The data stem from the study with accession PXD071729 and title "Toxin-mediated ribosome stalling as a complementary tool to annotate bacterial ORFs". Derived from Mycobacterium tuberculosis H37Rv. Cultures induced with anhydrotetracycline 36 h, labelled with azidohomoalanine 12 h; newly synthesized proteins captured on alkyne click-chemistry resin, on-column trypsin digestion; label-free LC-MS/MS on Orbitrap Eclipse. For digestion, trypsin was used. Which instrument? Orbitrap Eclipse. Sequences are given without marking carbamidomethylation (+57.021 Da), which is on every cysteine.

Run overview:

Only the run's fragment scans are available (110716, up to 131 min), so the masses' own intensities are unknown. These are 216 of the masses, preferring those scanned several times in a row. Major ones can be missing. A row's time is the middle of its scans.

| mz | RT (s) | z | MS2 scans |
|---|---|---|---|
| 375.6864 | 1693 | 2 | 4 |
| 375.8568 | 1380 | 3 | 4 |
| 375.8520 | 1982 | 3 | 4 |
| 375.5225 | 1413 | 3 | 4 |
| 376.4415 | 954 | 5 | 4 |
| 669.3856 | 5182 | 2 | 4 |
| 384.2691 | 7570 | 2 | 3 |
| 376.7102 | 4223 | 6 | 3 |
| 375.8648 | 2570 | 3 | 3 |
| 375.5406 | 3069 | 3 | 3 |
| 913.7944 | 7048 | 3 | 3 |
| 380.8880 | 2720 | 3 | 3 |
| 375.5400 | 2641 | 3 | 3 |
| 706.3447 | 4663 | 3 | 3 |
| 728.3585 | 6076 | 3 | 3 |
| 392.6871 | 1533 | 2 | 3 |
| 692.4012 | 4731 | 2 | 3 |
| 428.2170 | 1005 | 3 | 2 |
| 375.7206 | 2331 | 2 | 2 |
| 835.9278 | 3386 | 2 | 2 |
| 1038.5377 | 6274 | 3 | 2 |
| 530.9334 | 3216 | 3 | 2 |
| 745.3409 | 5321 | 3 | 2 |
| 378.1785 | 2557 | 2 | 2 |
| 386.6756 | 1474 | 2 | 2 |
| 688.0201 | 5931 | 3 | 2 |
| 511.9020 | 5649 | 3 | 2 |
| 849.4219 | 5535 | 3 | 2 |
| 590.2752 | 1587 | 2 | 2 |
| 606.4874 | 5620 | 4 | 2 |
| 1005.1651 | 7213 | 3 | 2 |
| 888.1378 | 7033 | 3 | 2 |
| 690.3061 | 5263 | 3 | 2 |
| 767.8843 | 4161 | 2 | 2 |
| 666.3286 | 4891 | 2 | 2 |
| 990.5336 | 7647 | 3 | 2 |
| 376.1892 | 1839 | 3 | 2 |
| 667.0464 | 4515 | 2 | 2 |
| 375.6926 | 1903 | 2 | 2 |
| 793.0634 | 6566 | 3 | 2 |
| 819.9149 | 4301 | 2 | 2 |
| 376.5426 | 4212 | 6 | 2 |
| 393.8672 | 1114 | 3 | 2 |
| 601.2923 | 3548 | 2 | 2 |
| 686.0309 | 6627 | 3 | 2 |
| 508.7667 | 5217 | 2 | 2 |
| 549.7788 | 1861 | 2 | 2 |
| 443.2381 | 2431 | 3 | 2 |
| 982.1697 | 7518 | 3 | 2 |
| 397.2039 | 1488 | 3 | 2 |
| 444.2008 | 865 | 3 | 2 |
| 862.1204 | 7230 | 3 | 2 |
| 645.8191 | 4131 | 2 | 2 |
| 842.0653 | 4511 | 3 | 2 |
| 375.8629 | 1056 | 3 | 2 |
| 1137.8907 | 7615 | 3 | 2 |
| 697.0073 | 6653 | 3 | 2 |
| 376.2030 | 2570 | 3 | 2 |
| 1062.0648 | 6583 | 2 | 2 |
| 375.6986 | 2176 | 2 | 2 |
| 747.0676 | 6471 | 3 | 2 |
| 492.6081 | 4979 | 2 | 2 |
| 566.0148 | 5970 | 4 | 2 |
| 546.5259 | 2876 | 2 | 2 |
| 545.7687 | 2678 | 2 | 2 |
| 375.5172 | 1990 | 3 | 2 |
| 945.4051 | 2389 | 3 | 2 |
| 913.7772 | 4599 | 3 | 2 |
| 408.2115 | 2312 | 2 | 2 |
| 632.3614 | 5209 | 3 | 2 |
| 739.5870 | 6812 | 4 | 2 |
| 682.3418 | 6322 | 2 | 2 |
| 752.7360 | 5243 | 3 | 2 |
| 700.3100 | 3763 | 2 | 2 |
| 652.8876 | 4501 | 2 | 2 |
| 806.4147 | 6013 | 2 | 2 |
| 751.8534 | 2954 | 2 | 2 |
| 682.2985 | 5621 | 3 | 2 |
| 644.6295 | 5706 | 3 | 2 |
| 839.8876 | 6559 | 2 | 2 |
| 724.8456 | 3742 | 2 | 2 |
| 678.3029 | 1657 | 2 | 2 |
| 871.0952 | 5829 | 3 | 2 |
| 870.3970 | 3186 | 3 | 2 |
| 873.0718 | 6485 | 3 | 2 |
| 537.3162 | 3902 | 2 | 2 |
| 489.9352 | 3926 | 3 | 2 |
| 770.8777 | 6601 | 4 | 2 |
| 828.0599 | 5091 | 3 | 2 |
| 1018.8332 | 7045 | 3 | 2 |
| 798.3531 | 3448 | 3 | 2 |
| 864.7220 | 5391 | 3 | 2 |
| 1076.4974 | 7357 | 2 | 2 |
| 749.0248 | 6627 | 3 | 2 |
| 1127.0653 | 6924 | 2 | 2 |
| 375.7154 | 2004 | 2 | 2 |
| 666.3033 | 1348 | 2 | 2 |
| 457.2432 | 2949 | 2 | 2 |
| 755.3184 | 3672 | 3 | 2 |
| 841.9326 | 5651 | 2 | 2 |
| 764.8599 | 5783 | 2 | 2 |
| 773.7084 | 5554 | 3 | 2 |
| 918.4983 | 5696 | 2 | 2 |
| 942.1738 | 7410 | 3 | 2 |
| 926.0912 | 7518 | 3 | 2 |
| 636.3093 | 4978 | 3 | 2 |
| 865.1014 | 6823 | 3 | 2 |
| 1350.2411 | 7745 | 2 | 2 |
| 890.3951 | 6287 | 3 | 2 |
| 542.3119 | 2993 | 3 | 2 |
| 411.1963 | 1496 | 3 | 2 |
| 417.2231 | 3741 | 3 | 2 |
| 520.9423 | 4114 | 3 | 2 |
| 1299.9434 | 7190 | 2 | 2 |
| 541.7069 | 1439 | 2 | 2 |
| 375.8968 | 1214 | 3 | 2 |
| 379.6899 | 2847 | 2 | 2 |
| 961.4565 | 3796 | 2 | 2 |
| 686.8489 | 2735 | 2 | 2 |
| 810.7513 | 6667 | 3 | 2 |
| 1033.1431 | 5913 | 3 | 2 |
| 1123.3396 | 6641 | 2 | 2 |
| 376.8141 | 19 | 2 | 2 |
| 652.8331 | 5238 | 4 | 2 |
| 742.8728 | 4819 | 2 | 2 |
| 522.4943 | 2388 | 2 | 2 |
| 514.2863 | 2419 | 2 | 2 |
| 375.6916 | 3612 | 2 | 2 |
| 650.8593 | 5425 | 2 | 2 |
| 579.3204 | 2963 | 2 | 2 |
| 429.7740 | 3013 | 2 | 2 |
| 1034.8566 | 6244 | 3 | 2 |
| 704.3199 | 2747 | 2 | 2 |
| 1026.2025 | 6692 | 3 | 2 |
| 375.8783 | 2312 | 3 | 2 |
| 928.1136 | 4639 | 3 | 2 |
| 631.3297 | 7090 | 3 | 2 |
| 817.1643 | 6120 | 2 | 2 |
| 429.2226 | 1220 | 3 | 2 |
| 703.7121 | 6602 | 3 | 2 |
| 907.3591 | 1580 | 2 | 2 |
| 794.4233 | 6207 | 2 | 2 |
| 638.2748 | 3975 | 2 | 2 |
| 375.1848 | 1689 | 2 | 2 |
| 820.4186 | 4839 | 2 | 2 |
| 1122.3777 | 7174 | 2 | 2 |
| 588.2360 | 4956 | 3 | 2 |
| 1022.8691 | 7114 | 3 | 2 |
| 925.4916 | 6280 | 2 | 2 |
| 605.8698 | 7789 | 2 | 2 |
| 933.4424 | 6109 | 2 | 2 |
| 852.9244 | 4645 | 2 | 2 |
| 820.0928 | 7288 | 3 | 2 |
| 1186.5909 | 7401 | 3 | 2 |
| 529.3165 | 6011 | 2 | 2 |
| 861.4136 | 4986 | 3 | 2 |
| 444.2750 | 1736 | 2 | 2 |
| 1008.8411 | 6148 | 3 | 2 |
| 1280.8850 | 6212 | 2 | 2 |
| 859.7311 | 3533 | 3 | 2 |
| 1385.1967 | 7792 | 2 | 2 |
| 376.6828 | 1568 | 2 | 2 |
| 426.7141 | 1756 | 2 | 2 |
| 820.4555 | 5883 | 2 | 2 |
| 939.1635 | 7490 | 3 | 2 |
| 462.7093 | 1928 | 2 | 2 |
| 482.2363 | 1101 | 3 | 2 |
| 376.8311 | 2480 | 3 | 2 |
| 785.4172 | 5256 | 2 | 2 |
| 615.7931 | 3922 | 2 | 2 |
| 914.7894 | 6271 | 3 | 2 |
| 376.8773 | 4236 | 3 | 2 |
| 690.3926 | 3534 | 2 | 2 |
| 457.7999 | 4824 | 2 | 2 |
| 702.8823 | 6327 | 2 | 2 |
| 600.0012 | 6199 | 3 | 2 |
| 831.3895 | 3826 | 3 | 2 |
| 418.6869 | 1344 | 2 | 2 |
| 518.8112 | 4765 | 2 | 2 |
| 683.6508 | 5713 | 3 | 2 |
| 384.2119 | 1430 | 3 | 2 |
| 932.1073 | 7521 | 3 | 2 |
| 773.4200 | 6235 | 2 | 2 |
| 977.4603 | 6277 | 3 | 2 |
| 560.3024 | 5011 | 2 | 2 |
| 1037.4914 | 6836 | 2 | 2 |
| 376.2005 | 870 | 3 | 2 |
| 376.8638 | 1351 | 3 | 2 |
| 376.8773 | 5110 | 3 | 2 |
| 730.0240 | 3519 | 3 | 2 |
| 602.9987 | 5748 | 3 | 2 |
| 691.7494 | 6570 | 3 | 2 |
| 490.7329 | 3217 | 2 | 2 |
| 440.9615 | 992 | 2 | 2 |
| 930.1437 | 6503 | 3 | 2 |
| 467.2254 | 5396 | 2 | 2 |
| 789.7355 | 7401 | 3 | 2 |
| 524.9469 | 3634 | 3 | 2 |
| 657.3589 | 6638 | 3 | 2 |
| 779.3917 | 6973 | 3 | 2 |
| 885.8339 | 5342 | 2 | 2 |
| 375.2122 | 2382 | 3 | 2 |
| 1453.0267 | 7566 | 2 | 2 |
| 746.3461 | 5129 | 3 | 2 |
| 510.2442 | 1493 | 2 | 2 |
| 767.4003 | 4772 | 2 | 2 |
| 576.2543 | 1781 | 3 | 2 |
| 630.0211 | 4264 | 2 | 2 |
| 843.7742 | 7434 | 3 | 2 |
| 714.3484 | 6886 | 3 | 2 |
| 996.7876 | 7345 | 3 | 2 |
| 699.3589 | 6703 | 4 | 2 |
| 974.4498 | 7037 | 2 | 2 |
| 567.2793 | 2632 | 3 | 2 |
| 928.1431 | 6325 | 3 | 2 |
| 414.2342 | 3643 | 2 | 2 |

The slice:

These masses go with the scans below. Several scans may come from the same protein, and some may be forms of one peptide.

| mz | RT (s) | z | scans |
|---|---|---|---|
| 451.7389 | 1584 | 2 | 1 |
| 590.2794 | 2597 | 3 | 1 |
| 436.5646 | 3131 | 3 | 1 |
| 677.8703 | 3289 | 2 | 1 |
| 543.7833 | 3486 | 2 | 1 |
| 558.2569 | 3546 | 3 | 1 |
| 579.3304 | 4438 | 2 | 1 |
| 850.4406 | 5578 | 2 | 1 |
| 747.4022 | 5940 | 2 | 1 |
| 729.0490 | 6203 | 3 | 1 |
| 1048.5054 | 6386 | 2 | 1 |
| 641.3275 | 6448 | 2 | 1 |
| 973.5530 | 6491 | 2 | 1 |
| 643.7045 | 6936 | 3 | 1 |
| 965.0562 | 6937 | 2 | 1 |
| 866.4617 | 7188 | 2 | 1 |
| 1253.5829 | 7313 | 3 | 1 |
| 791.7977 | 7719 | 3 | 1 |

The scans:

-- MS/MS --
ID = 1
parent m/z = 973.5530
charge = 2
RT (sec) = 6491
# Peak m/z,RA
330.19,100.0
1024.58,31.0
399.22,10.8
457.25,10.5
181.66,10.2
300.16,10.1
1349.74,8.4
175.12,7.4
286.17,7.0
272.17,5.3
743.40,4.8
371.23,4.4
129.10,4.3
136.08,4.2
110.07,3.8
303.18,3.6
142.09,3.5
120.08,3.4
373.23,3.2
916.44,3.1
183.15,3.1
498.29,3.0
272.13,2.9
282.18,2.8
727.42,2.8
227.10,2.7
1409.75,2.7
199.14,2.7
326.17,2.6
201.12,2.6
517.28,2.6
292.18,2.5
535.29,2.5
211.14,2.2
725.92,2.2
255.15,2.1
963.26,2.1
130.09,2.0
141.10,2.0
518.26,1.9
Possible identities:
#1 ADLVVVPLDPALPITEQR, probability 0.90
Interpreted peaks:
  175.12 y1
  282.18 PAL internal
  300.16 b3
  303.18 y2
  326.17 PLD internal
  371.23 a4
  399.22 b4
  498.29 b5
  743.40 y6
  1024.58 y9
  1349.74 y12

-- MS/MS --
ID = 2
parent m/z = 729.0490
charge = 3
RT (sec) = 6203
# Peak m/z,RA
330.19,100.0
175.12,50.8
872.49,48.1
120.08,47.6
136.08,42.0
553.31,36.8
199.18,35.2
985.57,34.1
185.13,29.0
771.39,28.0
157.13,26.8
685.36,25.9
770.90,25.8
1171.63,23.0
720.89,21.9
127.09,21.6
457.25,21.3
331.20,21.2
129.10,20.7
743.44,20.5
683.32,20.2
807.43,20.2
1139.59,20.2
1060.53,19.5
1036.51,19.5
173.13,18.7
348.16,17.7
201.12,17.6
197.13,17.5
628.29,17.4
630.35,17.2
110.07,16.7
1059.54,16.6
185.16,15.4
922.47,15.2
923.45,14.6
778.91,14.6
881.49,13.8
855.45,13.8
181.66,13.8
Possible identities:
#1 LAAFEIPASFQEASGLPHTAK, probability 0.90
Interpreted peaks:
  110.07 immonium H
  120.08 immonium F
  129.10 y1-H2O
  157.13 a2
  185.13 b2
  201.12 y2-NH3
  348.16 AFE internal
  553.31 y5
  770.90 y15 2+
  771.39 y15 2+ isotope
  881.49 y9
Another precursor seems to contribute: SAQDAIELAEALAR (2+), giving y1 175.12, y7 743.44, y8 872.49, y9 985.57, y11 1171.63

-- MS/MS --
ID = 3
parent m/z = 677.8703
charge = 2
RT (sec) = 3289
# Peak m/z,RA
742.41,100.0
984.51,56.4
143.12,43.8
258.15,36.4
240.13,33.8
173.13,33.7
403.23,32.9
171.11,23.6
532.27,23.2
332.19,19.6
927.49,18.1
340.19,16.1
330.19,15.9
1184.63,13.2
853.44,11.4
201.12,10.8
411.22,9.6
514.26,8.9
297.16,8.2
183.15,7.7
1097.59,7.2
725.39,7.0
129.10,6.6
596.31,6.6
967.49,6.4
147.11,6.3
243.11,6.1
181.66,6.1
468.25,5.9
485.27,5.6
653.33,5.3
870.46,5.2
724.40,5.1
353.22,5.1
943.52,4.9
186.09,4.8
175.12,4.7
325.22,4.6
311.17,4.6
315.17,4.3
Possible identities:
#1 AVSLGGQPIEAGQK, probability 0.99
Interpreted peaks:
  129.10 y1-H2O
  143.12 a2
  147.11 y1
  171.11 b2
  173.13 SL-CO internal
  186.09 GQ internal
  201.12 SL internal
  240.13 b3-H2O
  243.11 GGQ internal
  258.15 b3
  315.17 y3-NH3
  332.19 y3
  340.19 PIE internal
  353.22 b4-H2O
  403.23 y4
  411.22 PIEA internal
  468.25 QPIE internal
  485.27 b6
  514.26 y5-H2O
  532.27 y5
  596.31 b7-NH3
  724.40 y7-H2O
  725.39 y7-NH3
  742.41 y7
  853.44 y8-NH3
  870.46 y8
  927.49 y9
  967.49 y10-NH3
  984.51 y10
  1097.59 y11
  1184.63 y12

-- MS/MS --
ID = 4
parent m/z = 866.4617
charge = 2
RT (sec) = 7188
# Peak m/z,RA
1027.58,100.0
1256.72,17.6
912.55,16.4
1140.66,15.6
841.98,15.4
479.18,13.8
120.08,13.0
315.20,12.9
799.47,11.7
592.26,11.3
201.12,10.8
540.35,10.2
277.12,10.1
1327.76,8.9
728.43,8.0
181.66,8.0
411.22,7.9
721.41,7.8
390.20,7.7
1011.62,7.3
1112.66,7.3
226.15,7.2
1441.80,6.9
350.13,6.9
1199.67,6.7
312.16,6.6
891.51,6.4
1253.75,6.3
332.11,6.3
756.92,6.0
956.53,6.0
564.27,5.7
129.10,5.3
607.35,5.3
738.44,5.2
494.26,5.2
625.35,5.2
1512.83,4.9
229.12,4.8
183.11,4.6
Possible identities:
#1 SDFELLPTAIEEIVR, probability 0.90
Interpreted peaks:
  120.08 immonium F
  277.12 FE internal
  350.13 b3
  390.20 FEL internal
  479.18 b4
  564.27 a5
  592.26 b5
  756.92 y13-NH3 2+
  1027.58 y9
  1140.66 y10
  1253.75 y11
  1512.83 y13-NH3

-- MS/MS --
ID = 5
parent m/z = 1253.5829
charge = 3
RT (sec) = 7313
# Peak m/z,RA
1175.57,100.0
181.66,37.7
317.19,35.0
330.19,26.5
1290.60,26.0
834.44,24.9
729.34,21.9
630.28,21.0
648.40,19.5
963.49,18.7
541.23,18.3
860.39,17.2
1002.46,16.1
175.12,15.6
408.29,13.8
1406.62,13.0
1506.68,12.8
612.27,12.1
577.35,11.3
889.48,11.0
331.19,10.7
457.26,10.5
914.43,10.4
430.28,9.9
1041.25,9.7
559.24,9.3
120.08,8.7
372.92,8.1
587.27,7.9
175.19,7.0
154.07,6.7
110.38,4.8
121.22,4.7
Possible identities:
#1 AATEDAAVMAAVFAENGAIDVFSTDDPDEGEAFIAAR selected as M+1, probability 0.85
#2 AATEDAAVMAAVFAEN(deam)GAIDVFSTDDPDEGEAFIAAR, probability 0.05
Either deamidation, or the instrument picked a heavier isotope.
Interpreted peaks for the first candidate:
  120.08 immonium F
  175.12 y1
  317.19 y3
  430.28 y4
  541.23 b6-H2O
  559.24 b6
  577.35 y5
  612.27 b7-H2O
  630.28 b7
  729.34 b8
  834.44 y8
  860.39 b9
  963.49 y9
  1002.46 b11
  1175.57 y11
  1290.60 y12
  1506.68 y14

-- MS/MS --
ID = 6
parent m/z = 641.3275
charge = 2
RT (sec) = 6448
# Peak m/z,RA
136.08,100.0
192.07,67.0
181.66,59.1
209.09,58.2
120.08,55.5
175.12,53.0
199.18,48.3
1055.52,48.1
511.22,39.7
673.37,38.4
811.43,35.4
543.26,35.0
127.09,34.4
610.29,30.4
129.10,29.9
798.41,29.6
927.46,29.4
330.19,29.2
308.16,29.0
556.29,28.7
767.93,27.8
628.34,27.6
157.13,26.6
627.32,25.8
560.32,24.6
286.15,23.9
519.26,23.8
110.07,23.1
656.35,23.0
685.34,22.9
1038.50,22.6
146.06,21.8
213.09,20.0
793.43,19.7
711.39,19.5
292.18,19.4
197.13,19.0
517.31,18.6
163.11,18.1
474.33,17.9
Possible identities:
#1 QGVGGEVLAYVW(kyn), probability 0.40
#2 another sequence or form, probability 0.60
Interpreted peaks:
  136.08 immonium Y
  209.09 y1
  308.16 y2
  511.22 b6-NH3
  610.29 b7-NH3
  627.32 b7
  793.43 b9-H2O
  811.43 b9

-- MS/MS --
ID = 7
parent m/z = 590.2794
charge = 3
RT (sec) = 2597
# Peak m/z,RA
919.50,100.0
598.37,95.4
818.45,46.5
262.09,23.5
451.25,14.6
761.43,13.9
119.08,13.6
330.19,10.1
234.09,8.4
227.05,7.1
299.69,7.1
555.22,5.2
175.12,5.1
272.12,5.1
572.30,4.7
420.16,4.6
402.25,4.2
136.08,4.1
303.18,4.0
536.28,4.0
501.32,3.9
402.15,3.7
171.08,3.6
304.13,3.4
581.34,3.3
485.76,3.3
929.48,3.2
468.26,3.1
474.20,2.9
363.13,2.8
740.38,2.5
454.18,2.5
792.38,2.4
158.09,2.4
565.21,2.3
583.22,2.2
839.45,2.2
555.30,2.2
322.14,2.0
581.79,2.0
Possible identities:
#1 NANSAYHDEVSLPHSK, probability 0.60
#2 another sequence or form, probability 0.40
Interpreted peaks:
  136.08 immonium Y
  158.09 a2
  468.26 y4
  581.34 y5
  792.38 y14 2+

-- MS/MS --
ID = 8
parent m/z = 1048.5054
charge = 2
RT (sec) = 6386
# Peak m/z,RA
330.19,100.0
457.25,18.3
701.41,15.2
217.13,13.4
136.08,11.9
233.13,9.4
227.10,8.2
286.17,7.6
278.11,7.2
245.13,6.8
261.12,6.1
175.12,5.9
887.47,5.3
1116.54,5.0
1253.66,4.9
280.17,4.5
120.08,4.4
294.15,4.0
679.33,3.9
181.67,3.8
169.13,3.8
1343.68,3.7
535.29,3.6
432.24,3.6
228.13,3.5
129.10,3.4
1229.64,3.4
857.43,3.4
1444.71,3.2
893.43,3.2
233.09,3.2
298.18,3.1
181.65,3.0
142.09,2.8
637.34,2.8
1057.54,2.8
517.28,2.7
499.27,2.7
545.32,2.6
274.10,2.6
Possible identities:
#1 YNLNFTNLNDADGVIWAR, probability 0.90
Interpreted peaks:
  120.08 immonium F
  136.08 immonium Y
  175.12 y1
  278.11 b2
  432.24 y3
  545.32 y4
  701.41 y6
  887.47 y8
  1116.54 y10
  1229.64 y11
  1343.68 y12
  1444.71 y13

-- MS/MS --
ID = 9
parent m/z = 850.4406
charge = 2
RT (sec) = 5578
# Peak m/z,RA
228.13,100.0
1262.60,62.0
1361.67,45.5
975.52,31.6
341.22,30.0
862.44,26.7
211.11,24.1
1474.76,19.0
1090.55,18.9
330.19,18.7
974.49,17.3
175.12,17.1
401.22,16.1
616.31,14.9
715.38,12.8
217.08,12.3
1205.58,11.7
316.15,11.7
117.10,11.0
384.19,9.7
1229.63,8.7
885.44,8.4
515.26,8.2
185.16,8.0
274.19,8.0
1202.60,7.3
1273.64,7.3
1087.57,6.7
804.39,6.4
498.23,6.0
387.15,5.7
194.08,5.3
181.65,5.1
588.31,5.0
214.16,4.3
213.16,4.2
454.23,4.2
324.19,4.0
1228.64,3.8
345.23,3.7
Possible identities: unidentified

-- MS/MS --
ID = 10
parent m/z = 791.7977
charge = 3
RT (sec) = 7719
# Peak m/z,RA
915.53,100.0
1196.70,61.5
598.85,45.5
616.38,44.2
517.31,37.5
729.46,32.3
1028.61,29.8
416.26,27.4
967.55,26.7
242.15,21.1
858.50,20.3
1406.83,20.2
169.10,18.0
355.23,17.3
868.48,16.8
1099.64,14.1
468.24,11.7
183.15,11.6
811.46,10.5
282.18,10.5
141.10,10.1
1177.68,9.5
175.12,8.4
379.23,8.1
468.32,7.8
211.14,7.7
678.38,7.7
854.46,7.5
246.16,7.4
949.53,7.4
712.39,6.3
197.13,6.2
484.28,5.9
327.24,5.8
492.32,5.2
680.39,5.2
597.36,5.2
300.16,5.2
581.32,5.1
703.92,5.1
Possible identities:
#1 GALLLEDVGVPLPALGELVTGIAR, probability 0.99
Interpreted peaks:
  141.10 PA-CO internal
  169.10 PA internal
  175.12 y1
  183.15 PL-CO internal
  197.13 VP internal
  211.14 PL internal
  242.15 b3
  246.16 y2
  282.18 LPA internal
  300.16 LGE internal
  327.24 a4
  355.23 b4
  379.23 PLPA internal
  416.26 y4
  468.24 PALGE internal
  468.32 b5
  492.32 PLPAL internal
  517.31 y5
  597.36 b6
  598.85 y12 2+
  616.38 y6
  703.92 y14 2+
  712.39 b7
  729.46 y7
  811.46 b8
  858.50 y8
  868.48 b9
  915.53 y9
  949.53 b10-H2O
  967.55 b10
  1028.61 y10
  1099.64 y11
  1177.68 b12
  1196.70 y12
  1406.83 y14

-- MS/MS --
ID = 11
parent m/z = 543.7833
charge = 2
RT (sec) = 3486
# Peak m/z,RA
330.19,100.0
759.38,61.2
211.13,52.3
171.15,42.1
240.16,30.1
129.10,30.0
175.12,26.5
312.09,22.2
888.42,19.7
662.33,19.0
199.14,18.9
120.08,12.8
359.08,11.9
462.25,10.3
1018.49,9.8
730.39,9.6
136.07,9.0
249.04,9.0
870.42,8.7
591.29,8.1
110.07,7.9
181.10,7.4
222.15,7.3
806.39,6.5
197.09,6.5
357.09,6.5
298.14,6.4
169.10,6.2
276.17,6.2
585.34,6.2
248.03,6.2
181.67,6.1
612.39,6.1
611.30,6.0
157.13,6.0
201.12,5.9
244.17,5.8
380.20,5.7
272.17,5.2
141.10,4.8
Possible identities:
#1 VVEPAEWTR, probability 0.99
Interpreted peaks:
  171.15 a2
  175.12 y1
  199.14 b2
  276.17 y2
  298.14 EPA internal
  380.20 y6 2+
  462.25 y3
  591.29 y4
  662.33 y5
  759.38 y6
  870.42 y7-H2O
  888.42 y7

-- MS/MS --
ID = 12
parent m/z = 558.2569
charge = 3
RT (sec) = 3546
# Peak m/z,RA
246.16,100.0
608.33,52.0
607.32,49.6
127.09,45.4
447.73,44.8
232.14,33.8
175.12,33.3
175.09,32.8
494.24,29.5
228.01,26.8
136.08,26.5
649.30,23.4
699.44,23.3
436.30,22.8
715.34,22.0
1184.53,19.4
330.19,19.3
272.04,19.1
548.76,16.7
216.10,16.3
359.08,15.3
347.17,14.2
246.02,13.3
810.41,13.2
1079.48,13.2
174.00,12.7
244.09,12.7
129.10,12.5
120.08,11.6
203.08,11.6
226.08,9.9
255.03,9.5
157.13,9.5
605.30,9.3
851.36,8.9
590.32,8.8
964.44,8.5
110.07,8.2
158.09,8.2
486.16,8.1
Possible identities:
#1 NEGYISDFRTEDAR, probability 0.90
Interpreted peaks:
  120.08 immonium F
  136.08 immonium Y
  158.09 y1-NH3
  175.12 y1
  216.10 a2
  226.08 b2-H2O
  244.09 b2
  246.16 y2
  447.73 y7 2+
  548.76 y9 2+
  605.30 y10 2+
  715.34 y12 2+
  1079.48 y9-NH3

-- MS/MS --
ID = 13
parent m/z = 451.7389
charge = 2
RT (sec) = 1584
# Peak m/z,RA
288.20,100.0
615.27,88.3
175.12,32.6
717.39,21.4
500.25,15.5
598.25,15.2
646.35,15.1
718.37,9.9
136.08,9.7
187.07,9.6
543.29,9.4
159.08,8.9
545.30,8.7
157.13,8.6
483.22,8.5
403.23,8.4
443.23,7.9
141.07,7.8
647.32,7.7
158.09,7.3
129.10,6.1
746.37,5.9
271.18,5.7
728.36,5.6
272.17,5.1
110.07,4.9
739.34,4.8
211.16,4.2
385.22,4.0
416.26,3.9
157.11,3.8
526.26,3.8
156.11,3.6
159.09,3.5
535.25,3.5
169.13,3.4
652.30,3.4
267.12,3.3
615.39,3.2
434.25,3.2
Possible identities:
#1 RVEDDLR, probability 0.99
Interpreted peaks:
  157.11 y1-H2O
  158.09 y1-NH3
  175.12 y1
  271.18 y2-NH3
  288.20 y2
  385.22 b3
  403.23 y3
  443.23 parent-NH3 2+
  483.22 b4-NH3
  500.25 b4
  598.25 b5-NH3
  615.27 b5
  728.36 b6
  746.37 y6
Another precursor seems to contribute: GEATEQLR (2+), giving b2 187.07, y3 416.26, y4 545.30, y5 646.35, y6 717.39

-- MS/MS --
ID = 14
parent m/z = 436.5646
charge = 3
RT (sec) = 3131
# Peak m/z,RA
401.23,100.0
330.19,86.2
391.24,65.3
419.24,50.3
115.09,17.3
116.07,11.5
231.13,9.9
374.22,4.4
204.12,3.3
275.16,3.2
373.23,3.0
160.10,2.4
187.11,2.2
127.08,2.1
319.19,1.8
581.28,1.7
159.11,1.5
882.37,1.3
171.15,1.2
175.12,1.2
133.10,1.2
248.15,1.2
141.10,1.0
Possible identities:
#1 VVLIDADGPHDR selected as M+1, probability 0.60
#2 another sequence or form, probability 0.40
Interpreted peaks:
  171.15 a2
  175.12 y1
  581.28 y5
  882.37 y8

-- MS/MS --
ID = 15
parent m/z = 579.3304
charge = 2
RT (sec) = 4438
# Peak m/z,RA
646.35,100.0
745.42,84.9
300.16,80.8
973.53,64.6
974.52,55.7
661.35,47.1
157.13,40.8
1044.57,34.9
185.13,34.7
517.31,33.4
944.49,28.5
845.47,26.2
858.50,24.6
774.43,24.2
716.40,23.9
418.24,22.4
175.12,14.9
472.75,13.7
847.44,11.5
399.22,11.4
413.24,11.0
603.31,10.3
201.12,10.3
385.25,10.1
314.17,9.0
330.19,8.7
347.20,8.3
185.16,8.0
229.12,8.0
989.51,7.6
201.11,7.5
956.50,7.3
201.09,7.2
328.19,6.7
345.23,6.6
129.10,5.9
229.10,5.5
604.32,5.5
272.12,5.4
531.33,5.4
Possible identities:
#1 IADLVEVAATR, probability 0.99
Interpreted peaks:
  157.13 a2
  175.12 y1
  185.13 b2
  201.12 DL-CO internal
  229.12 DL internal
  300.16 b3
  328.19 DLV internal
  347.20 y3
  385.25 a4
  399.22 ADLV internal
  413.24 b4
  418.24 y4
  517.31 y5
  646.35 y6
  745.42 y7
  858.50 y8
  956.50 y9-NH3
  973.53 y9
  1044.57 y10
Another precursor seems to contribute: LAEALGCVGLR (2+), giving b3 314.17, y3 345.23, y5 604.32, y6 661.35, y7 774.43, y8 845.47

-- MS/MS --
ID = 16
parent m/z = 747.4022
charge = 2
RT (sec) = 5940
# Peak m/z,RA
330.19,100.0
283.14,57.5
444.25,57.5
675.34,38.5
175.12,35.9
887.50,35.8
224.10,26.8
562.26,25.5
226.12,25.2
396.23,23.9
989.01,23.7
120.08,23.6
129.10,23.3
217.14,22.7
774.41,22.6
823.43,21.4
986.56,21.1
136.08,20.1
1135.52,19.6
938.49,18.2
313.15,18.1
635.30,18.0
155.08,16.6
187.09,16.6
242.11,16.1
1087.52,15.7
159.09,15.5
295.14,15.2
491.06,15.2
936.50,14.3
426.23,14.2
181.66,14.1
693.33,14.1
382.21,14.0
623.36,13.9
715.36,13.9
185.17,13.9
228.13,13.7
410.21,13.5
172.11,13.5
Possible identities:
#1 QALDPQGILNPGSAI, probability 0.60
#2 another sequence or form, probability 0.40
Interpreted peaks:
  172.11 a2
  410.21 b4-H2O
  426.23 y5-H2O
  444.25 y5
  693.33 b7-NH3
  823.43 b8
  936.50 b9

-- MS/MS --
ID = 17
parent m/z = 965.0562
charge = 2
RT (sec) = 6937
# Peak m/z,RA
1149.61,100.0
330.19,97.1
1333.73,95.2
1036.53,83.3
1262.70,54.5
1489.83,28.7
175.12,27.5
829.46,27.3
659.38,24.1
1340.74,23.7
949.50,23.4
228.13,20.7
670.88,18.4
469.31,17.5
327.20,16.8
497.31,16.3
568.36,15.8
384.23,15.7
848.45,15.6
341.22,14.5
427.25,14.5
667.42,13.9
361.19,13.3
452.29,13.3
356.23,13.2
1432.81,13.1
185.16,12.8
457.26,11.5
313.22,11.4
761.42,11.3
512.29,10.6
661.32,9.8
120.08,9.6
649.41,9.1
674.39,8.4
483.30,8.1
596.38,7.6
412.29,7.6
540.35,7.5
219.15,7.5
Possible identities:
#1 VLGGLGVAIISTSSGLLTDR, probability 0.99
Interpreted peaks:
  175.12 y1
  185.16 a2
  228.13 LGG internal
  327.20 b4
  341.22 LGGL internal
  469.31 a6
  497.31 b6
  596.38 b7
  649.41 b8-H2O
  667.42 b8
  674.39 y6
  761.42 y7
  848.45 y8
  949.50 y9
  1036.53 y10
  1149.61 y11
  1262.70 y12
  1333.73 y13
  1432.81 y14
  1489.83 y15

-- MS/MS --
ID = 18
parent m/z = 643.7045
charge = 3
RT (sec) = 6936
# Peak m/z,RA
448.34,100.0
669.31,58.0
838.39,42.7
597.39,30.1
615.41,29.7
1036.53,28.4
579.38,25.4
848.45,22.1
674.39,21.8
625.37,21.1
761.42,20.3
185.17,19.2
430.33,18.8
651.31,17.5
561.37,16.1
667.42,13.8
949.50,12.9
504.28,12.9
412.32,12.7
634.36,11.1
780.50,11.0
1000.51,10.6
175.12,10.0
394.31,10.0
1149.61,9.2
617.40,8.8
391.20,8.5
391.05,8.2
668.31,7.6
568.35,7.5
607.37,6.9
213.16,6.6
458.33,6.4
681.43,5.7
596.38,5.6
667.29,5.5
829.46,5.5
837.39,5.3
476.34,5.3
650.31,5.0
Same neutral mass as scan 17, at another charge and at about the same time. The peaks in common include that scan's b8, y1, y6, y7, y8, y9, y10 and y11.
Possible identities:
#1 VLGGLGVAIISTSSGLLTDR, probability 0.99
Interpreted peaks:
  175.12 y1
  185.17 a2
  213.16 b2
  391.20 y3
  504.28 y4
  596.38 b7
  667.42 b8
  674.39 y6
  761.42 y7
  780.50 b9
  848.45 y8
  949.50 y9
  1036.53 y10
  1149.61 y11

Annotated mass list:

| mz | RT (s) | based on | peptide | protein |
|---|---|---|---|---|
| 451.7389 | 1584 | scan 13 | RVEDDLR | cyp126 |
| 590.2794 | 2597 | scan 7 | NANSAYHDEVSLPHSK (uncertain) | rpsH, if the peptide is right |
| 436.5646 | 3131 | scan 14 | VVLIDADGPHDR selected as M+1 (uncertain) | fadD7, if the peptide is right |
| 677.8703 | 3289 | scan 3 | AVSLGGQPIEAGQK | cyp126 |
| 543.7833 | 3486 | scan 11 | VVEPAEWTR | cyp126 |
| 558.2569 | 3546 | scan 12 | NEGYISDFRTEDAR | rpsH |
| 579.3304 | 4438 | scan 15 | IADLVEVAATR | fadD7 |
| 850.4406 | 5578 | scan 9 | unknown | - |
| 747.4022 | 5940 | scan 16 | QALDPQGILNPGSAI (uncertain) | Probable oxidoreductase (Q11061), if the peptide is right |
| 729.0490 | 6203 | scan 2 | LAAFEIPASFQEASGLPHTAK | fadD7 |
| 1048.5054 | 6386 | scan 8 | YNLNFTNLNDADGVIWAR | mpt53 |
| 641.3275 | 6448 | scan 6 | QGVGGEVLAYVW(kyn) (only a guess) | rpsH, if the peptide is right |
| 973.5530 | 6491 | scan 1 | ADLVVVPLDPALPITEQR | fadD7 |
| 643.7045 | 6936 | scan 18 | VLGGLGVAIISTSSGLLTDR | rpsH |
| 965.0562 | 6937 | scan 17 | VLGGLGVAIISTSSGLLTDR | rpsH |
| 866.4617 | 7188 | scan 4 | SDFELLPTAIEEIVR | cyp126 |
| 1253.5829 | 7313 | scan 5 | AATEDAAVMAAVFAENGAIDVFSTDDPDEGEAFIAAR selected as M+1 | Probable oxidoreductase (Q11061) |
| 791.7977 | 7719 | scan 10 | GALLLEDVGVPLPALGELVTGIAR | Probable oxidoreductase (Q11061) |

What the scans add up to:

- Scans 1, 2 and 15: 3 peptides of Probable fatty-acid-CoA ligase FadD7 (Fatty-acid-CoA synthetase) (Fatty-acid-CoA synthase) (fadD7, O07169). These scans cover residues 9-19, 82-99 and 489-509 of its 525 residues. Scan 14 may belong here too.
- Scans 3, 4, 11 and 13: 4 peptides of Putative cytochrome P450 126 (cyp126, P9WPN9). These scans cover residues 121-127, 281-295, 310-323 and 389-397 of its 414 residues.
- Scans 5 and 10: 2 peptides of Probable oxidoreductase (Rv1257c, Q11061). These scans cover residues 285-321 and 332-355 of its 455 residues. Scan 16 may belong here too.
- Scans 12, 17 and 18: 2 peptides of Small ribosomal subunit protein uS8 (rpsH, P9WH27). These scans cover residues 42-55 and 97-116 of its 132 residues. Scans 6 and 7 may belong here too.